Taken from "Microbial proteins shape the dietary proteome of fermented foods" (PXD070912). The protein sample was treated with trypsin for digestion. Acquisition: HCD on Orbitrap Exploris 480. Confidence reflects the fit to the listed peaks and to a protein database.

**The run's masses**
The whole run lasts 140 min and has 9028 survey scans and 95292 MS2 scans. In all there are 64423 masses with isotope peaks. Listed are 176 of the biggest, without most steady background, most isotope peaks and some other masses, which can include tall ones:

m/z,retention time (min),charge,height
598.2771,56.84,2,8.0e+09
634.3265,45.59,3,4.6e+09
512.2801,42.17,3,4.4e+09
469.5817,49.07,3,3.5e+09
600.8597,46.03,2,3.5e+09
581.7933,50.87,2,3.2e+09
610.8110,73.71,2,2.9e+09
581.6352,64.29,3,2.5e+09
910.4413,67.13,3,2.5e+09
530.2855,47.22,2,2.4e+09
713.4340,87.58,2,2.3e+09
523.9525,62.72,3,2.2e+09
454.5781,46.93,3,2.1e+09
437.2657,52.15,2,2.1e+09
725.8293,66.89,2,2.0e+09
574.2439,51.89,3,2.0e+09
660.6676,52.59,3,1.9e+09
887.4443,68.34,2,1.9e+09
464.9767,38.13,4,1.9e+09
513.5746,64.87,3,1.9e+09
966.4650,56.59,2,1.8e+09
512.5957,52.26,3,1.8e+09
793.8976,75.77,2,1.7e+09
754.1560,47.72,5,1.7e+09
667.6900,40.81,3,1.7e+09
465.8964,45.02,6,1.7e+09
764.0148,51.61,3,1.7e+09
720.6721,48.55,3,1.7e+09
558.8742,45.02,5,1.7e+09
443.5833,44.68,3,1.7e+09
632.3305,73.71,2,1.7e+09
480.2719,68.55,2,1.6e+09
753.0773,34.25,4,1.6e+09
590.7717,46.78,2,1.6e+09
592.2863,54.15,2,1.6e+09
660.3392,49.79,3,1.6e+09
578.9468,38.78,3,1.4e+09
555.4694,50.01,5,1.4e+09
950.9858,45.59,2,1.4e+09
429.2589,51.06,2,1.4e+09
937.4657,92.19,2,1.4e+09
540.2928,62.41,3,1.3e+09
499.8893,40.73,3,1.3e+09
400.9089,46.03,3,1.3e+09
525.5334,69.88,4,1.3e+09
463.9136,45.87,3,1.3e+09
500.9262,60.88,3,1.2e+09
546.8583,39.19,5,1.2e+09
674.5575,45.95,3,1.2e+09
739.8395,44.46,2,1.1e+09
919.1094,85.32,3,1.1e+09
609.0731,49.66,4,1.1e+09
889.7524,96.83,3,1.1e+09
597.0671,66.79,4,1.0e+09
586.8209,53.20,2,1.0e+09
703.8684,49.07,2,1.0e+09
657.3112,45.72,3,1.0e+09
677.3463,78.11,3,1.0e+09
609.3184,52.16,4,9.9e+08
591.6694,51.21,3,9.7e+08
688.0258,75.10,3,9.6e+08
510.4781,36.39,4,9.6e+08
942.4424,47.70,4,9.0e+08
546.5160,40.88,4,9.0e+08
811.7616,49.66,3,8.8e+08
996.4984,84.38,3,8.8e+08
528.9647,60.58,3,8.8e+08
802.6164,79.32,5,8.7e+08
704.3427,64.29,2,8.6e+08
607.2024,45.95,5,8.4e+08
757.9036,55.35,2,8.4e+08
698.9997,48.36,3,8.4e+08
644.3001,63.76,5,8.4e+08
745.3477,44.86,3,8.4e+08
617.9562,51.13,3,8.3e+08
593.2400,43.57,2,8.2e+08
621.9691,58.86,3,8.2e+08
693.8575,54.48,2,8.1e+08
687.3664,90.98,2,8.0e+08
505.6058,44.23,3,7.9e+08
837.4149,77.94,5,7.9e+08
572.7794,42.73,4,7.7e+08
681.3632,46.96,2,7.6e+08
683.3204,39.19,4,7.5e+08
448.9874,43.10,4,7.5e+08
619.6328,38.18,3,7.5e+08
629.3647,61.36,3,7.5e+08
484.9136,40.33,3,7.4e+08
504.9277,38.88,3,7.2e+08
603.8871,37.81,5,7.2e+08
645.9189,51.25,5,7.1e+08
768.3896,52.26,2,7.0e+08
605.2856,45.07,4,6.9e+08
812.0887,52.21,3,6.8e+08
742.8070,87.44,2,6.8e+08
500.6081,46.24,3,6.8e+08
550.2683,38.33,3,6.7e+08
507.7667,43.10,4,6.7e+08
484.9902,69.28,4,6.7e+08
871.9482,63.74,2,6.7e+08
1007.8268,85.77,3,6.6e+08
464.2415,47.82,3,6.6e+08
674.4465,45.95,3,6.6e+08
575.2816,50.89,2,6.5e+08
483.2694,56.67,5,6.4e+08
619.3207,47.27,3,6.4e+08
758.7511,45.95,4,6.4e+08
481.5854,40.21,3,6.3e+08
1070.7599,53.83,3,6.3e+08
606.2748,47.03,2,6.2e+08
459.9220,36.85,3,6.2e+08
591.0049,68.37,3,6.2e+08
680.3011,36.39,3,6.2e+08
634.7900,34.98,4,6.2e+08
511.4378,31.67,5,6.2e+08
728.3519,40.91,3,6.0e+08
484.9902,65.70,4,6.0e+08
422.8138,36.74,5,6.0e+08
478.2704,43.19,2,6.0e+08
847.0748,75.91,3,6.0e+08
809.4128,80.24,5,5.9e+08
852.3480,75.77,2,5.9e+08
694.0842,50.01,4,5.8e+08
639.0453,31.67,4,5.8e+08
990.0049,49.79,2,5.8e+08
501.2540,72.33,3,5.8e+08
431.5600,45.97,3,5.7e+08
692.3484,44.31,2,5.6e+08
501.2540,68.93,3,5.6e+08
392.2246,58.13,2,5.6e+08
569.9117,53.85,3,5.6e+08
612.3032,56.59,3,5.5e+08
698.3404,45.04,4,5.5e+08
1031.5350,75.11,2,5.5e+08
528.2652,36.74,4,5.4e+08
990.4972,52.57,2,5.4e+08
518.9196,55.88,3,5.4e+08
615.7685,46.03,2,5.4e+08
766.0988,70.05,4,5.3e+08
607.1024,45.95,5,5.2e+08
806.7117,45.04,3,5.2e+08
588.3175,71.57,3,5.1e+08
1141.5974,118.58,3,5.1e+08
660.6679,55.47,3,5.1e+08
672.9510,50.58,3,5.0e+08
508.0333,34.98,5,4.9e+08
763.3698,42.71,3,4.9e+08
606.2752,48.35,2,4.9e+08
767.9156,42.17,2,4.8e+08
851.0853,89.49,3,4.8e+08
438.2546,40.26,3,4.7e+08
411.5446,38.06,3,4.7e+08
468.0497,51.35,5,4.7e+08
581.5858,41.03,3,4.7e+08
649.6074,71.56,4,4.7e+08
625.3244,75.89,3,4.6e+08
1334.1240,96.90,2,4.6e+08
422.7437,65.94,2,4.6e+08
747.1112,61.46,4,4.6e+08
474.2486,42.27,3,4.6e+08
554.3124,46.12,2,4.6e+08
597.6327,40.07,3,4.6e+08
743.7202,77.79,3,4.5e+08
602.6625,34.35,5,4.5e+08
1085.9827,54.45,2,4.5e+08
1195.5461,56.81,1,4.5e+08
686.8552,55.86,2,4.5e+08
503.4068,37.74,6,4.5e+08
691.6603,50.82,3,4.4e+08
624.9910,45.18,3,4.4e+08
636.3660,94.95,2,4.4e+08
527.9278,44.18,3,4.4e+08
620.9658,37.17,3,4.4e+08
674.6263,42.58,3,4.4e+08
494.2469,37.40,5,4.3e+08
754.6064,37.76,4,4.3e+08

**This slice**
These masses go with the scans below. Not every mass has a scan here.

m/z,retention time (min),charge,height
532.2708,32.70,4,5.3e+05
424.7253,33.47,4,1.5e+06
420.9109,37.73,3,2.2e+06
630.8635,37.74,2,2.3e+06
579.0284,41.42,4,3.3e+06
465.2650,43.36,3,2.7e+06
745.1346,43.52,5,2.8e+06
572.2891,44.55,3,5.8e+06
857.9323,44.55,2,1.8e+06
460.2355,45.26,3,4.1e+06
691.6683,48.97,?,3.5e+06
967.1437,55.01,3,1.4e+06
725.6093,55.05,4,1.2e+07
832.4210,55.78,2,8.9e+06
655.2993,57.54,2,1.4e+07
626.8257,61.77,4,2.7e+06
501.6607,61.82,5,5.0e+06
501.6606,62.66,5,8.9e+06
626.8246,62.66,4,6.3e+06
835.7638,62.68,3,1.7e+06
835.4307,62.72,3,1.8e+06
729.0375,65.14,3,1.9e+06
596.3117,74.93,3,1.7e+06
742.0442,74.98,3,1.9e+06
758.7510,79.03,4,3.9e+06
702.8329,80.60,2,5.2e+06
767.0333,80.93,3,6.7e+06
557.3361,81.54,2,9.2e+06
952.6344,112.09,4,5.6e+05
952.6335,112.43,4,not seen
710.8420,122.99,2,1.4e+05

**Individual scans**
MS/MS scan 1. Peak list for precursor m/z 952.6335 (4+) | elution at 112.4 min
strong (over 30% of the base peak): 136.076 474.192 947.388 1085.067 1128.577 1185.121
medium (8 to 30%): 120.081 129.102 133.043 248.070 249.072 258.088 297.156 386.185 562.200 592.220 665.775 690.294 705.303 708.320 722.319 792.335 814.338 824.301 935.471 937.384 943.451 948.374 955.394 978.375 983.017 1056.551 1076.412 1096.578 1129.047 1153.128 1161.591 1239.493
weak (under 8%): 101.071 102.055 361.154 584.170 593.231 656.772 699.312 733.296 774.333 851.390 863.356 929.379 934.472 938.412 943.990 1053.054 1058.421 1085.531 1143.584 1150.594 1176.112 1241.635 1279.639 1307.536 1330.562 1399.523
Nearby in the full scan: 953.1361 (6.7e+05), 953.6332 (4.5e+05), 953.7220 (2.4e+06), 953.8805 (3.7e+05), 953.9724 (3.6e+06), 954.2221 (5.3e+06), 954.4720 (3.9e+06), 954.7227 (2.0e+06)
Annotation: 249.072 is y2, 562.200 is y5, 690.294 is y6, 947.388 is y8, 474.192 is y8^2+, 1076.412 is y9, 1239.493 is y10, 1399.523 is y11, 248.070 is b2, 361.154 is b3, 592.220 is b5, 705.303 is b6, 792.335 is b7, 955.394 is b8, 929.379 is y8-H2O, 1058.421 is y9-H2O, 774.333 is b7-H2O, 937.384 is b8-H2O, 948.374 is prec-NH3^4+, 297.156 is int. PAQ, 386.185 is int. PC(+57.02)K, 699.312 is int. PC(+57.02)KPSE, 101.071 is imm. Q, 102.055 is imm. E, 120.081 is imm. F, 133.043 is imm. C(cam), 136.076 is imm. Y
What it could be:
1. SC(+57.02)IC(+57.02)ALSYPAQC(+57.02)FC(+57.02)VDITDFC(+57.02)YEPC(+57.02)KPSEDD | 90%

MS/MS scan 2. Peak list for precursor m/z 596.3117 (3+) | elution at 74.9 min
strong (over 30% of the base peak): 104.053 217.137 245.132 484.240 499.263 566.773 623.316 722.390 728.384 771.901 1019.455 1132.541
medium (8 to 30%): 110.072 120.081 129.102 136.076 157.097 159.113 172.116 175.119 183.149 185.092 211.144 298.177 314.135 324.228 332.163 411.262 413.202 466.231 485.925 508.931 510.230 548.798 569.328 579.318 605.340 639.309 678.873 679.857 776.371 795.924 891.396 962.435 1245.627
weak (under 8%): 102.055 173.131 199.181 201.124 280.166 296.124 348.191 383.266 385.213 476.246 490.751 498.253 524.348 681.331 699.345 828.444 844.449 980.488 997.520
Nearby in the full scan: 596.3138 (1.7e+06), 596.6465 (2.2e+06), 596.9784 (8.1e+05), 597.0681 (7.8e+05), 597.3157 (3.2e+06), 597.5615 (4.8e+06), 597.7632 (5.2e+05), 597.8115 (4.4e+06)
Annotation: 175.119 is y1, 476.246 is y4, 639.309 is y5, 776.371 is y6, 891.396 is y7, 962.435 is y8, 1019.455 is y9, 510.230 is y9^2+, 1132.541 is y10, 566.773 is y10^2+, 1245.627 is y11, 623.316 is y11^2+, 679.857 is y12^2+, 728.384 is y13^2+, 485.925 is y13^3+, 771.901 is y14^2+, 828.444 is y15^2+, 245.132 is b2, 332.163 is b3, 217.137 is a2, 157.097 is int. SP-CO, 183.149 is int. PL-CO, 185.092 is int. SP, 201.124 is int. LS, 211.144 is int. PL, 280.166 is int. LSP-H2O, 298.177 is int. LSP, 324.228 is int. PLI, 411.262 is int. LSPL, 102.055 is imm. E, 104.053 is imm. M, 110.072 is imm. H, 136.076 is imm. Y
What it could be:
1. MLSPLILGADHYETAR | 99%

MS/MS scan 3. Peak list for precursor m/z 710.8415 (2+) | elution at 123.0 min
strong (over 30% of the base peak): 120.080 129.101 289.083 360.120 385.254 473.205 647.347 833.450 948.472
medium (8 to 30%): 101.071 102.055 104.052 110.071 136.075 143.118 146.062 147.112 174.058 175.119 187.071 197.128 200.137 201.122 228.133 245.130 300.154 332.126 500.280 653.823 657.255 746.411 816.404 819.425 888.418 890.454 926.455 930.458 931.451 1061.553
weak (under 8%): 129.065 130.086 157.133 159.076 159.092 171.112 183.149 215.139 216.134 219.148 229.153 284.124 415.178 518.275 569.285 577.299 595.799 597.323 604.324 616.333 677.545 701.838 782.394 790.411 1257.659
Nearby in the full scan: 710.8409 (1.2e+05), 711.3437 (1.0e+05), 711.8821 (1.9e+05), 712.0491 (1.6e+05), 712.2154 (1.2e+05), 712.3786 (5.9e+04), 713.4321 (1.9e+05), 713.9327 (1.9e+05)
Annotation: 175.119 is y1, 385.254 is y3, 500.280 is y4, 647.347 is y5, 746.411 is y6, 833.450 is y7, 948.472 is y8, 1061.553 is y9, 174.058 is b1, 289.083 is b2, 360.120 is b3, 473.205 is b4, 930.458 is y8-H2O, 931.451 is y8-NH3, 657.255 is b6-H2O, 146.062 is a1, 332.126 is a3, 701.838 is prec-H2O^2+, 159.076 is int. DA-CO, 187.071 is int. DA, 300.154 is int. DAI, 415.178 is int. DAID, 104.052 is imm. M, 120.080 is imm. F
What it could be:
1. (+42.01)-MDAIDSVFDPLR | 99%

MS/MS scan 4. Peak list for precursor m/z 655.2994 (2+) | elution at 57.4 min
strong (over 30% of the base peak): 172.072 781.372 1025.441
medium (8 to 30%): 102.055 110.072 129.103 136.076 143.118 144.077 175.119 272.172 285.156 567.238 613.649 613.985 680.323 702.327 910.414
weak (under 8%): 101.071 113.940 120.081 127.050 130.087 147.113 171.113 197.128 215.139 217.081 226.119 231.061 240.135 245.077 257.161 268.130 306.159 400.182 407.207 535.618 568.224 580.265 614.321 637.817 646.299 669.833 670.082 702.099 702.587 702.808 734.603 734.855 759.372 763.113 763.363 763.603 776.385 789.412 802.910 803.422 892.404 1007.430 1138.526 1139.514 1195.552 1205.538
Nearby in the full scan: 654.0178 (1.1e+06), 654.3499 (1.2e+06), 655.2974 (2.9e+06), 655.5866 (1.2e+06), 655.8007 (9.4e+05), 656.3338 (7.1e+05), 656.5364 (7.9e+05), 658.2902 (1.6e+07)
Annotation: 175.119 is y1, 306.159 is y2, 407.207 is y3, 567.238 is y4, 680.323 is y5, 781.372 is y6, 910.414 is y7, 1025.441 is y8, 1138.526 is y9, 1195.552 is y10, 172.072 is b2, 285.156 is b3, 400.182 is b4, 763.363 is y6-H2O, 892.404 is y7-H2O, 1007.430 is y8-H2O, 268.130 is b3-NH3, 144.077 is a2, 257.161 is a3, 646.299 is prec-H2O^2+, 143.118 is int. GI-CO, 171.113 is int. GI, 197.128 is int. TI-H2O, 215.139 is int. TI, 217.081 is int. DE-CO, 245.077 is int. DE, 102.055 is imm. E
What it could be:
1. NGIDETIC(+57.02)TMR | 99%

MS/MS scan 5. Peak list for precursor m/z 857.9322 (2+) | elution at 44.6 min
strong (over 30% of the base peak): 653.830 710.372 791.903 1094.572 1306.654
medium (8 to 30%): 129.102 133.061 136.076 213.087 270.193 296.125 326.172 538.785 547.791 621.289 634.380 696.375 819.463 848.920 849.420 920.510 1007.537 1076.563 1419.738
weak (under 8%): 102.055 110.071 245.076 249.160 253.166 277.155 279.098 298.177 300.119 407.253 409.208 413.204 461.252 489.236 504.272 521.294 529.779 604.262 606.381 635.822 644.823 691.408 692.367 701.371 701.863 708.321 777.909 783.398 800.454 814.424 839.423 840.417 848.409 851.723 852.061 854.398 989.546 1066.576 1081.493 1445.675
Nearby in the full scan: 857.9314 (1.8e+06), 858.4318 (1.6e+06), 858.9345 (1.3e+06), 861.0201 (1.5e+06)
Annotation: 133.061 is y1, 296.125 is y2, 409.208 is y3, 621.289 is y5, 708.321 is y6, 1081.493 is y10, 1445.675 is y13, 270.193 is b2, 407.253 is b3, 521.294 is b4, 634.380 is b5, 691.408 is b6, 819.463 is b7, 920.510 is b8, 1007.537 is b9, 504.272 is b9^2+, 1094.572 is b10, 547.791 is b10^2+, 1306.654 is b12, 653.830 is b12^2+, 1419.738 is b13, 710.372 is b13^2+, 791.903 is b14^2+, 279.098 is y2-NH3, 604.262 is y5-NH3, 253.166 is b2-NH3, 1076.563 is b10-H2O, 538.785 is b10-H2O^2+, 644.823 is b12-H2O^2+, 701.371 is b13-H2O^2+, 701.863 is b13-NH3^2+, 783.398 is b14-NH3^2+, 606.381 is a5, 1066.576 is a10, 848.920 is prec-H2O^2+, 849.420 is prec-NH3^2+, 213.087 is int. PD, 249.160 is int. IY-CO, 277.155 is int. IY, 300.119 is int. SPD, 326.172 is int. PDI, 413.204 is int. SPDI, 489.236 is int. PDIY, 110.071 is imm. H, 136.076 is imm. Y
What it could be:
1. LRHNIGQTSSPDIYN | 99%

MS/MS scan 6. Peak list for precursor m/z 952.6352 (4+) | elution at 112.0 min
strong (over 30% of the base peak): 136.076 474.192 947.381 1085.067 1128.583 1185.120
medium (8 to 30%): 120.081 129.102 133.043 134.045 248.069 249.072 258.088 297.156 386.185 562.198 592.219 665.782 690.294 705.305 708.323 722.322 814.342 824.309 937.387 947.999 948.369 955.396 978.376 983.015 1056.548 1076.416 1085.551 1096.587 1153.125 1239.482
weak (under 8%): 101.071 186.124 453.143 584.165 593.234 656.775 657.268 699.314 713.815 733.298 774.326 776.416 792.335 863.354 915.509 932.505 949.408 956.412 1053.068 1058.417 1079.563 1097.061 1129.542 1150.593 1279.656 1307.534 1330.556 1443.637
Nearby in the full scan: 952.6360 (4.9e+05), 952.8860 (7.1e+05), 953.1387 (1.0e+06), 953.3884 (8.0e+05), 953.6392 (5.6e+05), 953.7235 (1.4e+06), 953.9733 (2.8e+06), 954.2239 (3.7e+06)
Same precursor as scan 1 and at about the same time. Shared peaks include that scan's b8, y2, y5, y6, y8, y8^2+, y9 and y10.
Annotation: 134.045 is y1, 249.072 is y2, 562.198 is y5, 690.294 is y6, 947.381 is y8, 474.192 is y8^2+, 1076.416 is y9, 1239.482 is y10, 248.069 is b2, 592.219 is b5, 705.305 is b6, 792.335 is b7, 955.396 is b8, 1058.417 is y9-H2O, 774.326 is b7-H2O, 937.387 is b8-H2O, 948.369 is prec-NH3^4+, 297.156 is int. PAQ, 386.185 is int. PC(+57.02)K, 453.143 is int. C(+57.02)YE, 699.314 is int. PC(+57.02)KPSE, 101.071 is imm. Q, 120.081 is imm. F, 133.043 is imm. C(cam), 136.076 is imm. Y
What it could be:
1. SC(+57.02)IC(+57.02)ALSYPAQC(+57.02)FC(+57.02)VDITDFC(+57.02)YEPC(+57.02)KPSEDD | 90%

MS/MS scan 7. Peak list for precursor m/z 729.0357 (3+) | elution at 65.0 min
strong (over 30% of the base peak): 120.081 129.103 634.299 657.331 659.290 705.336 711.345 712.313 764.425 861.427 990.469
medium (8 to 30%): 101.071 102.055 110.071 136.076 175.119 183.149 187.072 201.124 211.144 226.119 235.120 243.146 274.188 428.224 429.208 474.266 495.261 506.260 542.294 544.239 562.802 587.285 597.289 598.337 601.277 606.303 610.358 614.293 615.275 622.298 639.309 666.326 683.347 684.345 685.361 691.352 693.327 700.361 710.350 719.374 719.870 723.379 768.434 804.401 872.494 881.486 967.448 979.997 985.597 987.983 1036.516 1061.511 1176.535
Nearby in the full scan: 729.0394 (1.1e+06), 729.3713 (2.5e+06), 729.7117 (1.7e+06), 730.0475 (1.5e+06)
Annotation: 175.119 is y1, 274.188 is y2, 474.266 is y4, 634.299 is y5, 705.336 is y6, 804.401 is y7, 861.427 is y8, 990.469 is y9, 1061.511 is y10, 1176.535 is y11, 987.983 is y19^2+, 1036.516 is y20^2+, 211.144 is b2, 562.802 is b11^2+, 691.352 is b14^2+, 183.149 is a2, 101.071 is imm. Q, 102.055 is imm. E
What it could be:
1. LPADKAATLQDAEGVAC(+57.02)AEVR | 99%

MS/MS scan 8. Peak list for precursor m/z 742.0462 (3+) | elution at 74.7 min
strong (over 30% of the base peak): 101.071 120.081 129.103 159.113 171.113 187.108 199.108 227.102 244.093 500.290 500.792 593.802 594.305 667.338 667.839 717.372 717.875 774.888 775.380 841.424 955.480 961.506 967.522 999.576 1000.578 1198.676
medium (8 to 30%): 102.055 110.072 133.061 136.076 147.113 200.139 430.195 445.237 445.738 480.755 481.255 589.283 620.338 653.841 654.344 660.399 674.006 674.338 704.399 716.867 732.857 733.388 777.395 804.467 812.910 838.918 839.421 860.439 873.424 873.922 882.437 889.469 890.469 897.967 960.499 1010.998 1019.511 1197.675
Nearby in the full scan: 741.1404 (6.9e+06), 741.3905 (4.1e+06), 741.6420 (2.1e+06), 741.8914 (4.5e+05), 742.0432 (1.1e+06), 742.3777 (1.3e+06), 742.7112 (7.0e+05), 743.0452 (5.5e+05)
Annotation: 147.113 is y1, 620.338 is y5, 967.522 is y8, 777.395 is y13^2+, 812.910 is y14^2+, 841.424 is y15^2+, 897.967 is y16^2+, 955.480 is y17^2+, 1019.511 is y18^2+, 187.108 is b2, 430.195 is b4, 129.103 is y1-H2O, 1010.998 is y18-NH3^2+, 159.113 is a2, 244.093 is int. GAD, 101.071 is imm. Q, 102.055 is imm. E, 136.076 is imm. Y
What it could be:
1. SVQDLGADTEQIYAITDRTK | 99%

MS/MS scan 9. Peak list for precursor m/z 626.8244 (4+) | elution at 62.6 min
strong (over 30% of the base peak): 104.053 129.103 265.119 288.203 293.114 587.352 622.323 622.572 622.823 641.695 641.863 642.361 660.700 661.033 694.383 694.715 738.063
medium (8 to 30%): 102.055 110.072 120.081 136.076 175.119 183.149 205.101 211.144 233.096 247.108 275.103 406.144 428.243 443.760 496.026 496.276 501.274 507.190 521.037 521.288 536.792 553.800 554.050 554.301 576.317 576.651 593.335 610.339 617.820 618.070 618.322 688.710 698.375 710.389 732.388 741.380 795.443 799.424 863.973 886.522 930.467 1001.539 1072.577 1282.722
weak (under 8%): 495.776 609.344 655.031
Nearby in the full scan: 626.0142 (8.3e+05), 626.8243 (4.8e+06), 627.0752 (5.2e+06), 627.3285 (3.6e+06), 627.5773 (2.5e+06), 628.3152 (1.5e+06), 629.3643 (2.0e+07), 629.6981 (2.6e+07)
Annotation: 175.119 is y1, 288.203 is y2, 587.352 is y5, 443.760 is y9^2+, 1001.539 is y10, 501.274 is y10^2+, 1072.577 is y11, 536.792 is y11^2+, 593.335 is y12^2+, 1282.722 is y13, 641.863 is y13^2+, 428.243 is y13^3+, 710.389 is y14^2+, 795.443 is y16^2+, 863.973 is y17^2+, 576.317 is y17^3+, 609.344 is y18^3+, 641.695 is y19^3+, 660.700 is y20^3+, 694.383 is y21^3+, 521.037 is y21^4+, 738.063 is y22^3+, 553.800 is y22^4+, 293.114 is b2, 275.103 is b2-H2O, 406.144 is b3-H2O, 507.190 is b4-H2O, 102.055 is a1, 265.119 is a2, 622.323 is prec-H2O^4+, 622.572 is prec-NH3^4+, 183.149 is int. PL-CO, 205.101 is int. MT-CO, 211.144 is int. PL, 233.096 is int. MT, 104.053 is imm. M, 110.072 is imm. H, 136.076 is imm. Y, 521.288 is y21^4+ M+1, 554.050 is y22^4+ M+1, 554.301 is y22^4+ M+2, 576.651 is y17^3+ M+1, 622.823 is prec-NH3^4+ M+1, 642.361 is y13^2+ M+1, 661.033 is y20^3+ M+1, 694.715 is y21^3+ M+1
What it could be:
1. EYMTGPVHGIHPLAN(+0.98)GGGKGLELR | 99%

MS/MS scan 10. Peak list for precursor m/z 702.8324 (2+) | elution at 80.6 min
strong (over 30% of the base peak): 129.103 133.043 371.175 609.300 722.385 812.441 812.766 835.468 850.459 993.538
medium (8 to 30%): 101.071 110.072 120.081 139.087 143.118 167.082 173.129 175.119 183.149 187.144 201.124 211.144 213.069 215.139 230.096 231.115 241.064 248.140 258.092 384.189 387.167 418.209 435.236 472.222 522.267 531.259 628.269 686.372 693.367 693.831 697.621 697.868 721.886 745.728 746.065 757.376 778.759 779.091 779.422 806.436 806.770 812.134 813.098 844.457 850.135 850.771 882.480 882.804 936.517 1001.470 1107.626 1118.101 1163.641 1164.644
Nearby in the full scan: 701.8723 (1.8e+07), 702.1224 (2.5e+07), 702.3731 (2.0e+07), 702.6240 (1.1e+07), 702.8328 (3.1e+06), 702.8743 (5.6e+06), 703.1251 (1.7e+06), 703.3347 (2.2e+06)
Annotation: 384.189 is y3, 531.259 is y4, 1001.470 is y8, 371.175 is y6-H2O^2+, 387.167 is b3-NH3, 628.269 is b10-H2O^2+, 101.071 is a1, 248.140 is a2, 693.831 is prec-H2O^2+, 110.072 is imm. H, 120.081 is imm. F
What it could be:
1. QFQNQDIFHDL | 60%

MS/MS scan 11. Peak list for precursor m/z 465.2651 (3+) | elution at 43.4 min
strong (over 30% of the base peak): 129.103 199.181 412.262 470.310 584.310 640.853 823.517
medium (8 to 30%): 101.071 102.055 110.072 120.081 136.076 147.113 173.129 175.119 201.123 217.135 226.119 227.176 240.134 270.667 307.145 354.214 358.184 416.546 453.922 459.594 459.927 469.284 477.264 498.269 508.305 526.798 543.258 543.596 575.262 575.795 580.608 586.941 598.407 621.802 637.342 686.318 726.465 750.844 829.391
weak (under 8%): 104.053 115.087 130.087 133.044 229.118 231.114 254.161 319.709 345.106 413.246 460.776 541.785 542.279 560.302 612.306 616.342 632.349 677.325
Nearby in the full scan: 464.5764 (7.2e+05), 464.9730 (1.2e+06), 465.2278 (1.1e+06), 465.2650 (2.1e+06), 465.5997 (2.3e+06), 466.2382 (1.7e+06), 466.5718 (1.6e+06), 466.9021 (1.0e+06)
Annotation: 175.119 is y1, 470.310 is y4, 598.407 is y5, 726.465 is y6, 823.517 is y7, 412.262 is y7^2+, 469.284 is y8^2+, 526.798 is y9^2+, 584.310 is y10^2+, 640.853 is y11^2+, 227.176 is b2, 575.795 is y10-NH3^2+, 199.181 is a2, 459.594 is prec-NH3^3+, 201.123 is int. LD-CO, 226.119 is int. PQ, 229.118 is int. LD, 345.106 is int. DDN, 354.214 is int. PQK, 101.071 is imm. Q, 459.927 is prec-NH3^3+ M+1
What it could be:
1. ILDDNPQKPVVR | 99%

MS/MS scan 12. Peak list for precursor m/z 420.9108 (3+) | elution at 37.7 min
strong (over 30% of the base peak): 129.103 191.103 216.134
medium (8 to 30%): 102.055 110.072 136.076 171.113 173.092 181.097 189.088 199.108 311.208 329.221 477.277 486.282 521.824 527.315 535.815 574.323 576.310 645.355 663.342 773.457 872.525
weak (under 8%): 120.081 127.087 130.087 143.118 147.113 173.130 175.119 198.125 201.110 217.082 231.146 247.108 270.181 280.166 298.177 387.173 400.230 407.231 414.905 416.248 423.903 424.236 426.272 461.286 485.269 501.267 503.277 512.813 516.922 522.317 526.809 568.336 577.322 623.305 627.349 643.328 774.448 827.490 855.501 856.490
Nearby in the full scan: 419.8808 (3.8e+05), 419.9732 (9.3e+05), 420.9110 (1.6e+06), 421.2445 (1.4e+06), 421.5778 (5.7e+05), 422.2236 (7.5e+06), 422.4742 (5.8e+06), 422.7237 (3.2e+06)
Annotation: 191.103 is y2, 216.134 is b2, 329.221 is b3, 416.248 is b4, 503.277 is b5, 574.323 is b6, 645.355 is b7, 773.457 is b8, 486.282 is b10^2+, 535.815 is b11^2+, 173.092 is y2-H2O, 198.125 is b2-H2O, 199.108 is b2-NH3, 311.208 is b3-H2O, 485.269 is b5-H2O, 627.349 is b7-H2O, 477.277 is b10-H2O^2+, 526.809 is b11-H2O^2+, 577.322 is b12-H2O^2+, 414.905 is prec-H2O^3+, 280.166 is int. PTV-H2O, 298.177 is int. PTV, 426.272 is int. KPTV
What it could be:
1. SKLSSAAKPTVTA | 99%

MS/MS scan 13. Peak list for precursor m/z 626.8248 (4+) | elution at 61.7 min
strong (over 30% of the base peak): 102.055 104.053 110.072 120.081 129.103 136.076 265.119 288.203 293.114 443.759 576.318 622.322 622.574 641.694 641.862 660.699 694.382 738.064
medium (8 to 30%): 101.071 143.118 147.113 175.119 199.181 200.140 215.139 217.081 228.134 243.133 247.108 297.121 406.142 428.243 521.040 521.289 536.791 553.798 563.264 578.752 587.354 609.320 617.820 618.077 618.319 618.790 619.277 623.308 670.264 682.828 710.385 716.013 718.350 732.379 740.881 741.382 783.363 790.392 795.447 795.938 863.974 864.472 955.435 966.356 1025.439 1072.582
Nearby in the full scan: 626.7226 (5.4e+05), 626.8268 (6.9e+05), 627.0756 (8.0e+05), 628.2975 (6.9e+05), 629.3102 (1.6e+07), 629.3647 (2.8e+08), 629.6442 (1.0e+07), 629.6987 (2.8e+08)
The same precursor as scan 9. The peaks in common include scan 9's y17^2+, y17^3+, y19^3+, y20^3+, y21^3+, y21^4+, y22^3+ and y22^4+.
Annotation: 175.119 is y1, 288.203 is y2, 587.354 is y5, 443.759 is y9^2+, 1072.582 is y11, 536.791 is y11^2+, 641.862 is y13^2+, 428.243 is y13^3+, 710.385 is y14^2+, 795.447 is y16^2+, 863.974 is y17^2+, 576.318 is y17^3+, 641.694 is y19^3+, 660.699 is y20^3+, 694.382 is y21^3+, 521.040 is y21^4+, 738.064 is y22^3+, 553.798 is y22^4+, 293.114 is b2, 406.142 is b3-H2O, 102.055 is a1, 265.119 is a2, 622.322 is prec-H2O^4+, 622.574 is prec-NH3^4+, 215.139 is int. LE-CO, 243.133 is int. LE, 104.053 is imm. M, 110.072 is imm. H, 136.076 is imm. Y, 521.289 is y21^4+ M+1, 864.472 is y17^2+ M+1
What it could be:
1. EYMTGPVHGIHPLAN(+0.98)GGGKGLELR | 95%

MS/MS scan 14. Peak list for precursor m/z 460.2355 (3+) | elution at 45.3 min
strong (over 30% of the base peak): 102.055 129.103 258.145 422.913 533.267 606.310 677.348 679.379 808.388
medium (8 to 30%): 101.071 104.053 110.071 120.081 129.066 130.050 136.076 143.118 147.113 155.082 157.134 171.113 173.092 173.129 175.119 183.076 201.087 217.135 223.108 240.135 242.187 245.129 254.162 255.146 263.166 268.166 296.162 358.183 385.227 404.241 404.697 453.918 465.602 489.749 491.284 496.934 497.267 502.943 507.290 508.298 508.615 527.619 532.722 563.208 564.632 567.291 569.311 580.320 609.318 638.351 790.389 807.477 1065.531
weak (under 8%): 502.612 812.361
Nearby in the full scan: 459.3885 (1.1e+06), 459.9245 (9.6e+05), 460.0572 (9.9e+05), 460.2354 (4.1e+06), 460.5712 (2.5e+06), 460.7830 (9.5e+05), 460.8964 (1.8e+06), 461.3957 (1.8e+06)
Annotation: 147.113 is y1, 491.284 is y4, 606.310 is y5, 677.348 is y6, 808.388 is y7, 404.697 is y7^2+, 489.749 is y9^2+, 1065.531 is y10, 533.267 is y10^2+, 201.087 is b2, 129.103 is y1-H2O, 258.145 is y2-H2O, 183.076 is b2-H2O, 296.162 is b3-H2O, 102.055 is a1, 173.092 is a2, 143.118 is int. GI-CO, 171.113 is int. GI, 104.053 is imm. M
What it could be:
1. EAISGIMADSKEK | 99%

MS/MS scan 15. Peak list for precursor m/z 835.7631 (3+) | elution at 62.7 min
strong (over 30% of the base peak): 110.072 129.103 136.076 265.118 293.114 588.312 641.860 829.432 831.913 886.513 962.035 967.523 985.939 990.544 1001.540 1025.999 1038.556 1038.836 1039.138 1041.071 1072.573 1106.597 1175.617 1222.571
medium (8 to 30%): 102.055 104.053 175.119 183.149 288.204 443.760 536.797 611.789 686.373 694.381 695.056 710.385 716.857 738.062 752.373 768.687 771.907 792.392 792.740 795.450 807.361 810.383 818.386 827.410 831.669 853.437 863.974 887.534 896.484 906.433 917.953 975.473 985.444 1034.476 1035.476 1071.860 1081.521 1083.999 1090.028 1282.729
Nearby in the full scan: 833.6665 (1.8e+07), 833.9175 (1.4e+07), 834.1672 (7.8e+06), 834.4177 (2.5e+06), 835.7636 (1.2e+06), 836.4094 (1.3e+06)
Annotation: 175.119 is y1, 288.204 is y2, 886.513 is y9, 443.760 is y9^2+, 1001.540 is y10, 1072.573 is y11, 536.797 is y11^2+, 641.860 is y13^2+, 710.385 is y14^2+, 795.450 is y16^2+, 863.974 is y17^2+, 962.035 is y19^2+, 990.544 is y20^2+, 1041.071 is y21^2+, 694.381 is y21^3+, 1106.597 is y22^2+, 738.062 is y22^3+, 293.114 is b2, 1222.571 is b11, 611.789 is b11^2+, 716.857 is b13^2+, 752.373 is b14^2+, 102.055 is a1, 265.118 is a2, 829.432 is prec-H2O^3+, 104.053 is imm. M, 110.072 is imm. H, 136.076 is imm. Y
What it could be:
1. EYMTGPVHGIHPLAN(+0.98)GGGKGLELR isolated at M+1 | 65%

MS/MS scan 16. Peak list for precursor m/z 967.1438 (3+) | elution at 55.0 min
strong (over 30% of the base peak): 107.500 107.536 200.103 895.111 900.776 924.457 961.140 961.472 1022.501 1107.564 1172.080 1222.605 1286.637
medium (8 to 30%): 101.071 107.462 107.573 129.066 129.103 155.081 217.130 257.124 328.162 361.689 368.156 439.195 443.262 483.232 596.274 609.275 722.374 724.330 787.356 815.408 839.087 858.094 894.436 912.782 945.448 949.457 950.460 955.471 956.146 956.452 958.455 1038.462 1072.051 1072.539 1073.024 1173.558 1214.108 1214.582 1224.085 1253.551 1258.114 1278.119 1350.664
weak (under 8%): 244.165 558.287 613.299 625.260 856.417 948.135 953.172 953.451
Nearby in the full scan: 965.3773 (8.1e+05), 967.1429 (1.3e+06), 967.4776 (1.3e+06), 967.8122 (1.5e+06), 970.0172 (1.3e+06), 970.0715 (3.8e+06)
Annotation: 722.374 is y5, 361.689 is y5^2+, 483.232 is y7^2+, 609.275 is y9^2+, 787.356 is y13^2+, 894.436 is y15^2+, 958.455 is y16^2+, 1022.501 is y17^2+, 1072.051 is y18^2+, 1107.564 is y19^2+, 1172.080 is y20^2+, 1222.605 is y21^2+, 1258.114 is y22^2+, 1286.637 is y23^2+, 1350.664 is y24^2+, 900.776 is y24^3+, 924.457 is y25^3+, 948.135 is y26^3+, 129.066 is b2, 200.103 is b3, 328.162 is b4, 856.417 is b10, 949.457 is y16-H2O^2+, 1278.119 is y23-NH3^2+, 368.156 is b5-NH3, 439.195 is b6-NH3, 101.071 is a2, 961.140 is prec-H2O^3+, 961.472 is prec-NH3^3+, 257.124 is int. AQG
What it could be:
1. GAAQGATEAVKQTLGLGEHDQDNRRNY | 99%

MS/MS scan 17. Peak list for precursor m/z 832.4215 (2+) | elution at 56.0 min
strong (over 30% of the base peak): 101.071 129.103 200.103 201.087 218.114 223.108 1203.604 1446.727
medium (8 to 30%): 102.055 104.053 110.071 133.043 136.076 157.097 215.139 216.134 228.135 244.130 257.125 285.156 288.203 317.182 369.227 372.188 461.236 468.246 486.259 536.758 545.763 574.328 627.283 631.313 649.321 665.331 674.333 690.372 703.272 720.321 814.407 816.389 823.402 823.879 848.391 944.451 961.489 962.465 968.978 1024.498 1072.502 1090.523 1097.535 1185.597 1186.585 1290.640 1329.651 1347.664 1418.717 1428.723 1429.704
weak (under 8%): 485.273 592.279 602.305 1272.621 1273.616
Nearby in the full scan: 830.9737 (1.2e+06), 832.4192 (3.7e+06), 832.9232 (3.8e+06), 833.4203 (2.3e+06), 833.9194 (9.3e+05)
Annotation: 218.114 is y2, 317.182 is y3, 461.236 is y5, 574.328 is y6, 486.259 is b4, 649.321 is b5, 962.465 is b8, 1090.523 is b9, 545.763 is b9^2+, 1203.604 is b10, 602.305 is b10^2+, 1290.640 is b11, 1347.664 is b12, 674.333 is b12^2+, 1446.727 is b13, 200.103 is y2-H2O, 201.087 is y2-NH3, 468.246 is b4-H2O, 631.313 is b5-H2O, 816.389 is b7-H2O, 944.451 is b8-H2O, 1072.502 is b9-H2O, 536.758 is b9-H2O^2+, 1185.597 is b10-H2O, 1186.585 is b10-NH3, 1272.621 is b11-H2O, 1273.616 is b11-NH3, 1329.651 is b12-H2O, 665.331 is b12-H2O^2+, 1428.723 is b13-H2O, 1429.704 is b13-NH3, 102.055 is a1, 215.139 is a2, 129.103 is int. GV-CO, 157.097 is int. GV, 216.134 is int. KD-CO, 228.135 is int. VQ, 244.130 is int. KD, 257.125 is int. QQ, 285.156 is int. GVQ, 372.188 is int. SGVQ, 101.071 is imm. Q, 136.076 is imm. Y
What it could be:
1. EIKDYGQQQISGVQA | 99%

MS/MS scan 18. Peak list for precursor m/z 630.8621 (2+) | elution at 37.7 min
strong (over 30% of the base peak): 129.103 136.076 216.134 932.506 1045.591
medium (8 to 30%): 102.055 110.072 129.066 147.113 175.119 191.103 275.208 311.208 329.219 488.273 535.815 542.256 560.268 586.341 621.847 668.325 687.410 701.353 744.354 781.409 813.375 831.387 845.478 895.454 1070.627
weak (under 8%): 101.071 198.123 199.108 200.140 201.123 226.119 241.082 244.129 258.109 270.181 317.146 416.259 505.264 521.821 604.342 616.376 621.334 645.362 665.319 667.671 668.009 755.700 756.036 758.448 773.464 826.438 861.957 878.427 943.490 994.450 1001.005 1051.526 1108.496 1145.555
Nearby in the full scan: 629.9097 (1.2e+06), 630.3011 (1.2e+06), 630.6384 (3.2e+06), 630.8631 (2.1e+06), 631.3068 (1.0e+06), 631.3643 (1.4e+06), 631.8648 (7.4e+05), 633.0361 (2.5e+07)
Same neutral mass as scan 12, in a different charge state and at about the same time. The peaks in common include that scan's b2, b3, b4, b7, b8, b11^2+ and y2.
Annotation: 191.103 is y2, 488.273 is y5, 616.376 is y6, 687.410 is y7, 758.448 is y8, 845.478 is y9, 932.506 is y10, 1045.591 is y11, 216.134 is b2, 329.219 is b3, 416.259 is b4, 645.362 is b7, 773.464 is b8, 1070.627 is b11, 535.815 is b11^2+, 586.341 is b12^2+, 198.123 is b2-H2O, 199.108 is b2-NH3, 311.208 is b3-H2O, 621.847 is prec-H2O^2+, 317.146 is int. SSAA
What it could be:
1. SKLSSAAKPTVTA | 99%

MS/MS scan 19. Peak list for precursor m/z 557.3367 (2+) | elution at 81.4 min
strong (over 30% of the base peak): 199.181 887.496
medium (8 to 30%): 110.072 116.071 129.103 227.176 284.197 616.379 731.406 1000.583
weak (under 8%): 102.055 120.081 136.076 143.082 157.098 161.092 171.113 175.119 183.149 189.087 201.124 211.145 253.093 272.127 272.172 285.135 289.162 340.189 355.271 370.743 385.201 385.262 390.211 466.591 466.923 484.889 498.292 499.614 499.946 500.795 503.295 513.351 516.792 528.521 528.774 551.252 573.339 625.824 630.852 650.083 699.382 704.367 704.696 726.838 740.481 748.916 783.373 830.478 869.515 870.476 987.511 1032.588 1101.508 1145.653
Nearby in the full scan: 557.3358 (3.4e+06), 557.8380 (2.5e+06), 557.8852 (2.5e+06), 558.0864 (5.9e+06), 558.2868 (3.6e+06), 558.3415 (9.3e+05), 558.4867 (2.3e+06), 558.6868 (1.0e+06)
Annotation: 175.119 is y1, 289.162 is y2, 390.211 is y3, 503.295 is y4, 616.379 is y5, 731.406 is y6, 830.478 is y7, 887.496 is y8, 1000.583 is y9, 500.795 is y9^2+, 227.176 is b2, 284.197 is b3, 498.292 is b5, 870.476 is y8-NH3, 199.181 is a2, 129.103 is int. GV-CO, 157.098 is int. GV, 171.113 is int. IG
What it could be:
1. IIGVDLLTNR | 99%

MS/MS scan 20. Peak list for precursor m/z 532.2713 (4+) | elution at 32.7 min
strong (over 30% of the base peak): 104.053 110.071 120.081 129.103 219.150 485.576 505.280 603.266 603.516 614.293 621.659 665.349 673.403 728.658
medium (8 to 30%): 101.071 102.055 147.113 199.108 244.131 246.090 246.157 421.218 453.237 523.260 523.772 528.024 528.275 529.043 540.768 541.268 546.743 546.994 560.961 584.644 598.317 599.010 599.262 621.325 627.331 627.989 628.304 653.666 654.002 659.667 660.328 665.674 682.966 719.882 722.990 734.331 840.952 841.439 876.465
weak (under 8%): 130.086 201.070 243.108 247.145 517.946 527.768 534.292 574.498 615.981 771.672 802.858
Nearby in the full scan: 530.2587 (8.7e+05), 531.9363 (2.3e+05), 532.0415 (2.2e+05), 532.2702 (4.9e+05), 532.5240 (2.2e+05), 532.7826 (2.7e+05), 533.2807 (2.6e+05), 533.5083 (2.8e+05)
Annotation: 147.113 is y1, 534.292 is y10^2+, 598.317 is y11^2+, 719.882 is y13^2+, 517.946 is y14^3+, 840.952 is y15^2+, 560.961 is y15^3+, 876.465 is y16^2+, 584.644 is y16^3+, 627.331 is y17^3+, 665.349 is y18^3+, 246.090 is b2, 541.268 is b14^3+, 660.328 is b18^3+, 129.103 is y1-H2O, 130.086 is y1-NH3, 244.131 is y5-NH3^2+, 527.768 is prec-NH3^4+, 101.071 is imm. Q, 102.055 is imm. E, 104.053 is imm. M, 110.071 is imm. H, 528.024 is prec-NH3^4+ M+1, 528.275 is prec-NH3^4+ M+2
What it could be:
1. MNQAELDKQAARQHNTAAK isolated at M+1 | 98%

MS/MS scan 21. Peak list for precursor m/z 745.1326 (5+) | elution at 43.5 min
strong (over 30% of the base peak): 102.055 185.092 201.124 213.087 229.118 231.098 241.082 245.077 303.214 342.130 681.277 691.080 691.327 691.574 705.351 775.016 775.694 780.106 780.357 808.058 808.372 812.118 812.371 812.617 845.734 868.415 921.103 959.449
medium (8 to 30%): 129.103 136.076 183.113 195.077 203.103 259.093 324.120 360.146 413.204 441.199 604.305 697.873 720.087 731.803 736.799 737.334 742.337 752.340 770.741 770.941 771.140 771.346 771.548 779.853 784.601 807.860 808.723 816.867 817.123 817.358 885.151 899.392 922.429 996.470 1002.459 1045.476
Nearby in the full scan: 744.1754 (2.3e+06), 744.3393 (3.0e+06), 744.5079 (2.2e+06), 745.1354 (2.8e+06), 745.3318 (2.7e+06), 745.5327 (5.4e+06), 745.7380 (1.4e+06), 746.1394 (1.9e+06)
Annotation: 303.214 is y2, 604.305 is y5, 705.351 is y6, 868.415 is y7, 996.470 is y8, 775.016 is y18^3+, 845.734 is y20^3+, 921.103 is y22^3+, 959.449 is y23^3+, 1002.459 is y24^3+, 1045.476 is y25^3+, 231.098 is b2, 360.146 is b3, 213.087 is b2-H2O, 342.130 is b3-H2O, 441.199 is b4-H2O, 102.055 is a1, 203.103 is a2, 136.076 is imm. Y
What it could be:
1. ETEVEEEDPELVTC(+57.02)KHQC(+57.02)QQQQQYTEGDKR | 90%

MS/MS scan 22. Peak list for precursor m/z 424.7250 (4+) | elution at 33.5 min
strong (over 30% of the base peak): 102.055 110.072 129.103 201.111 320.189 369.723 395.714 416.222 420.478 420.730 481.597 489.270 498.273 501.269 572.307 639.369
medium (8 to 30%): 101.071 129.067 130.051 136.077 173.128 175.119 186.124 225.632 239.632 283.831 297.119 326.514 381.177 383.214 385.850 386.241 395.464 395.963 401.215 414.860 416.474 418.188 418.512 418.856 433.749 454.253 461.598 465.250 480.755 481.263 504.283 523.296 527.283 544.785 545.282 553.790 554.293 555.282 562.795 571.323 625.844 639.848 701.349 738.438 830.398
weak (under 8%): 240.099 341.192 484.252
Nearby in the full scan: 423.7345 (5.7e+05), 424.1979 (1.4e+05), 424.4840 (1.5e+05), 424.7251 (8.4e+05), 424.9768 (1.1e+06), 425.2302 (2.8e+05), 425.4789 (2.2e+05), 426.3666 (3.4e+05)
Annotation: 175.119 is y1, 383.214 is y3, 454.253 is y4, 639.369 is y6, 320.189 is y6^2+, 738.438 is y7, 369.723 is y7^2+, 433.749 is y8^2+, 498.273 is y9^2+, 562.795 is y10^2+, 186.124 is b2, 386.241 is b4, 501.269 is b5, 572.307 is b6, 701.349 is b7, 830.398 is b8, 484.252 is b14^3+, 489.270 is y9-H2O^2+, 553.790 is y10-H2O^2+, 554.293 is b6-H2O, 555.282 is b6-NH3, 101.071 is imm. Q, 102.055 is imm. E, 110.072 is imm. H
What it could be:
1. KGSLDAEEQVGKAHAR | 99%

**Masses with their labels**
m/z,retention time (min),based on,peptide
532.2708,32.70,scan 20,MNQAELDKQAARQHNTAAK isolated at M+1
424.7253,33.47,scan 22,KGSLDAEEQVGKAHAR
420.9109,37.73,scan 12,SKLSSAAKPTVTA
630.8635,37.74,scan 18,SKLSSAAKPTVTA
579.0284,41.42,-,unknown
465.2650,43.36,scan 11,ILDDNPQKPVVR
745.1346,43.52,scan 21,ETEVEEEDPELVTC(+57.02)KHQC(+57.02)QQQQQYTEGDKR
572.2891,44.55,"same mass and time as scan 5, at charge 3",LRHNIGQTSSPDIYN
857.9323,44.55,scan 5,LRHNIGQTSSPDIYN
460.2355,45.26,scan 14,EAISGIMADSKEK
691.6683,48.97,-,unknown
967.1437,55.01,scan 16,GAAQGATEAVKQTLGLGEHDQDNRRNY
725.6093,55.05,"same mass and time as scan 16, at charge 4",GAAQGATEAVKQTLGLGEHDQDNRRNY
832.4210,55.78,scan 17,EIKDYGQQQISGVQA
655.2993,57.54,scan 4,NGIDETIC(+57.02)TMR
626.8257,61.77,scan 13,EYMTGPVHGIHPLAN(+0.98)GGGKGLELR
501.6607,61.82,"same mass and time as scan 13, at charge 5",EYMTGPVHGIHPLAN(+0.98)GGGKGLELR
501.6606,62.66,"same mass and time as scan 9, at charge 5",EYMTGPVHGIHPLAN(+0.98)GGGKGLELR
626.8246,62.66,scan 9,EYMTGPVHGIHPLAN(+0.98)GGGKGLELR
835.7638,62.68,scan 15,EYMTGPVHGIHPLAN(+0.98)GGGKGLELR isolated at M+1 (uncertain)
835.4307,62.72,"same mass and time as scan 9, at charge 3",EYMTGPVHGIHPLAN(+0.98)GGGKGLELR
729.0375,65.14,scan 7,LPADKAATLQDAEGVAC(+57.02)AEVR
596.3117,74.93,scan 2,MLSPLILGADHYETAR
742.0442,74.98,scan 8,SVQDLGADTEQIYAITDRTK
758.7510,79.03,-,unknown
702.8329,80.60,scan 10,QFQNQDIFHDL (uncertain)
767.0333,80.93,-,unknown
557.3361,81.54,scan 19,IIGVDLLTNR
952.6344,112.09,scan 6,SC(+57.02)IC(+57.02)ALSYPAQC(+57.02)FC(+57.02)VDITDFC(+57.02)YEPC(+57.02)KPSEDD
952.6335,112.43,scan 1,SC(+57.02)IC(+57.02)ALSYPAQC(+57.02)FC(+57.02)VDITDFC(+57.02)YEPC(+57.02)KPSEDD
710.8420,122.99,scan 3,(+42.01)-MDAIDSVFDPLR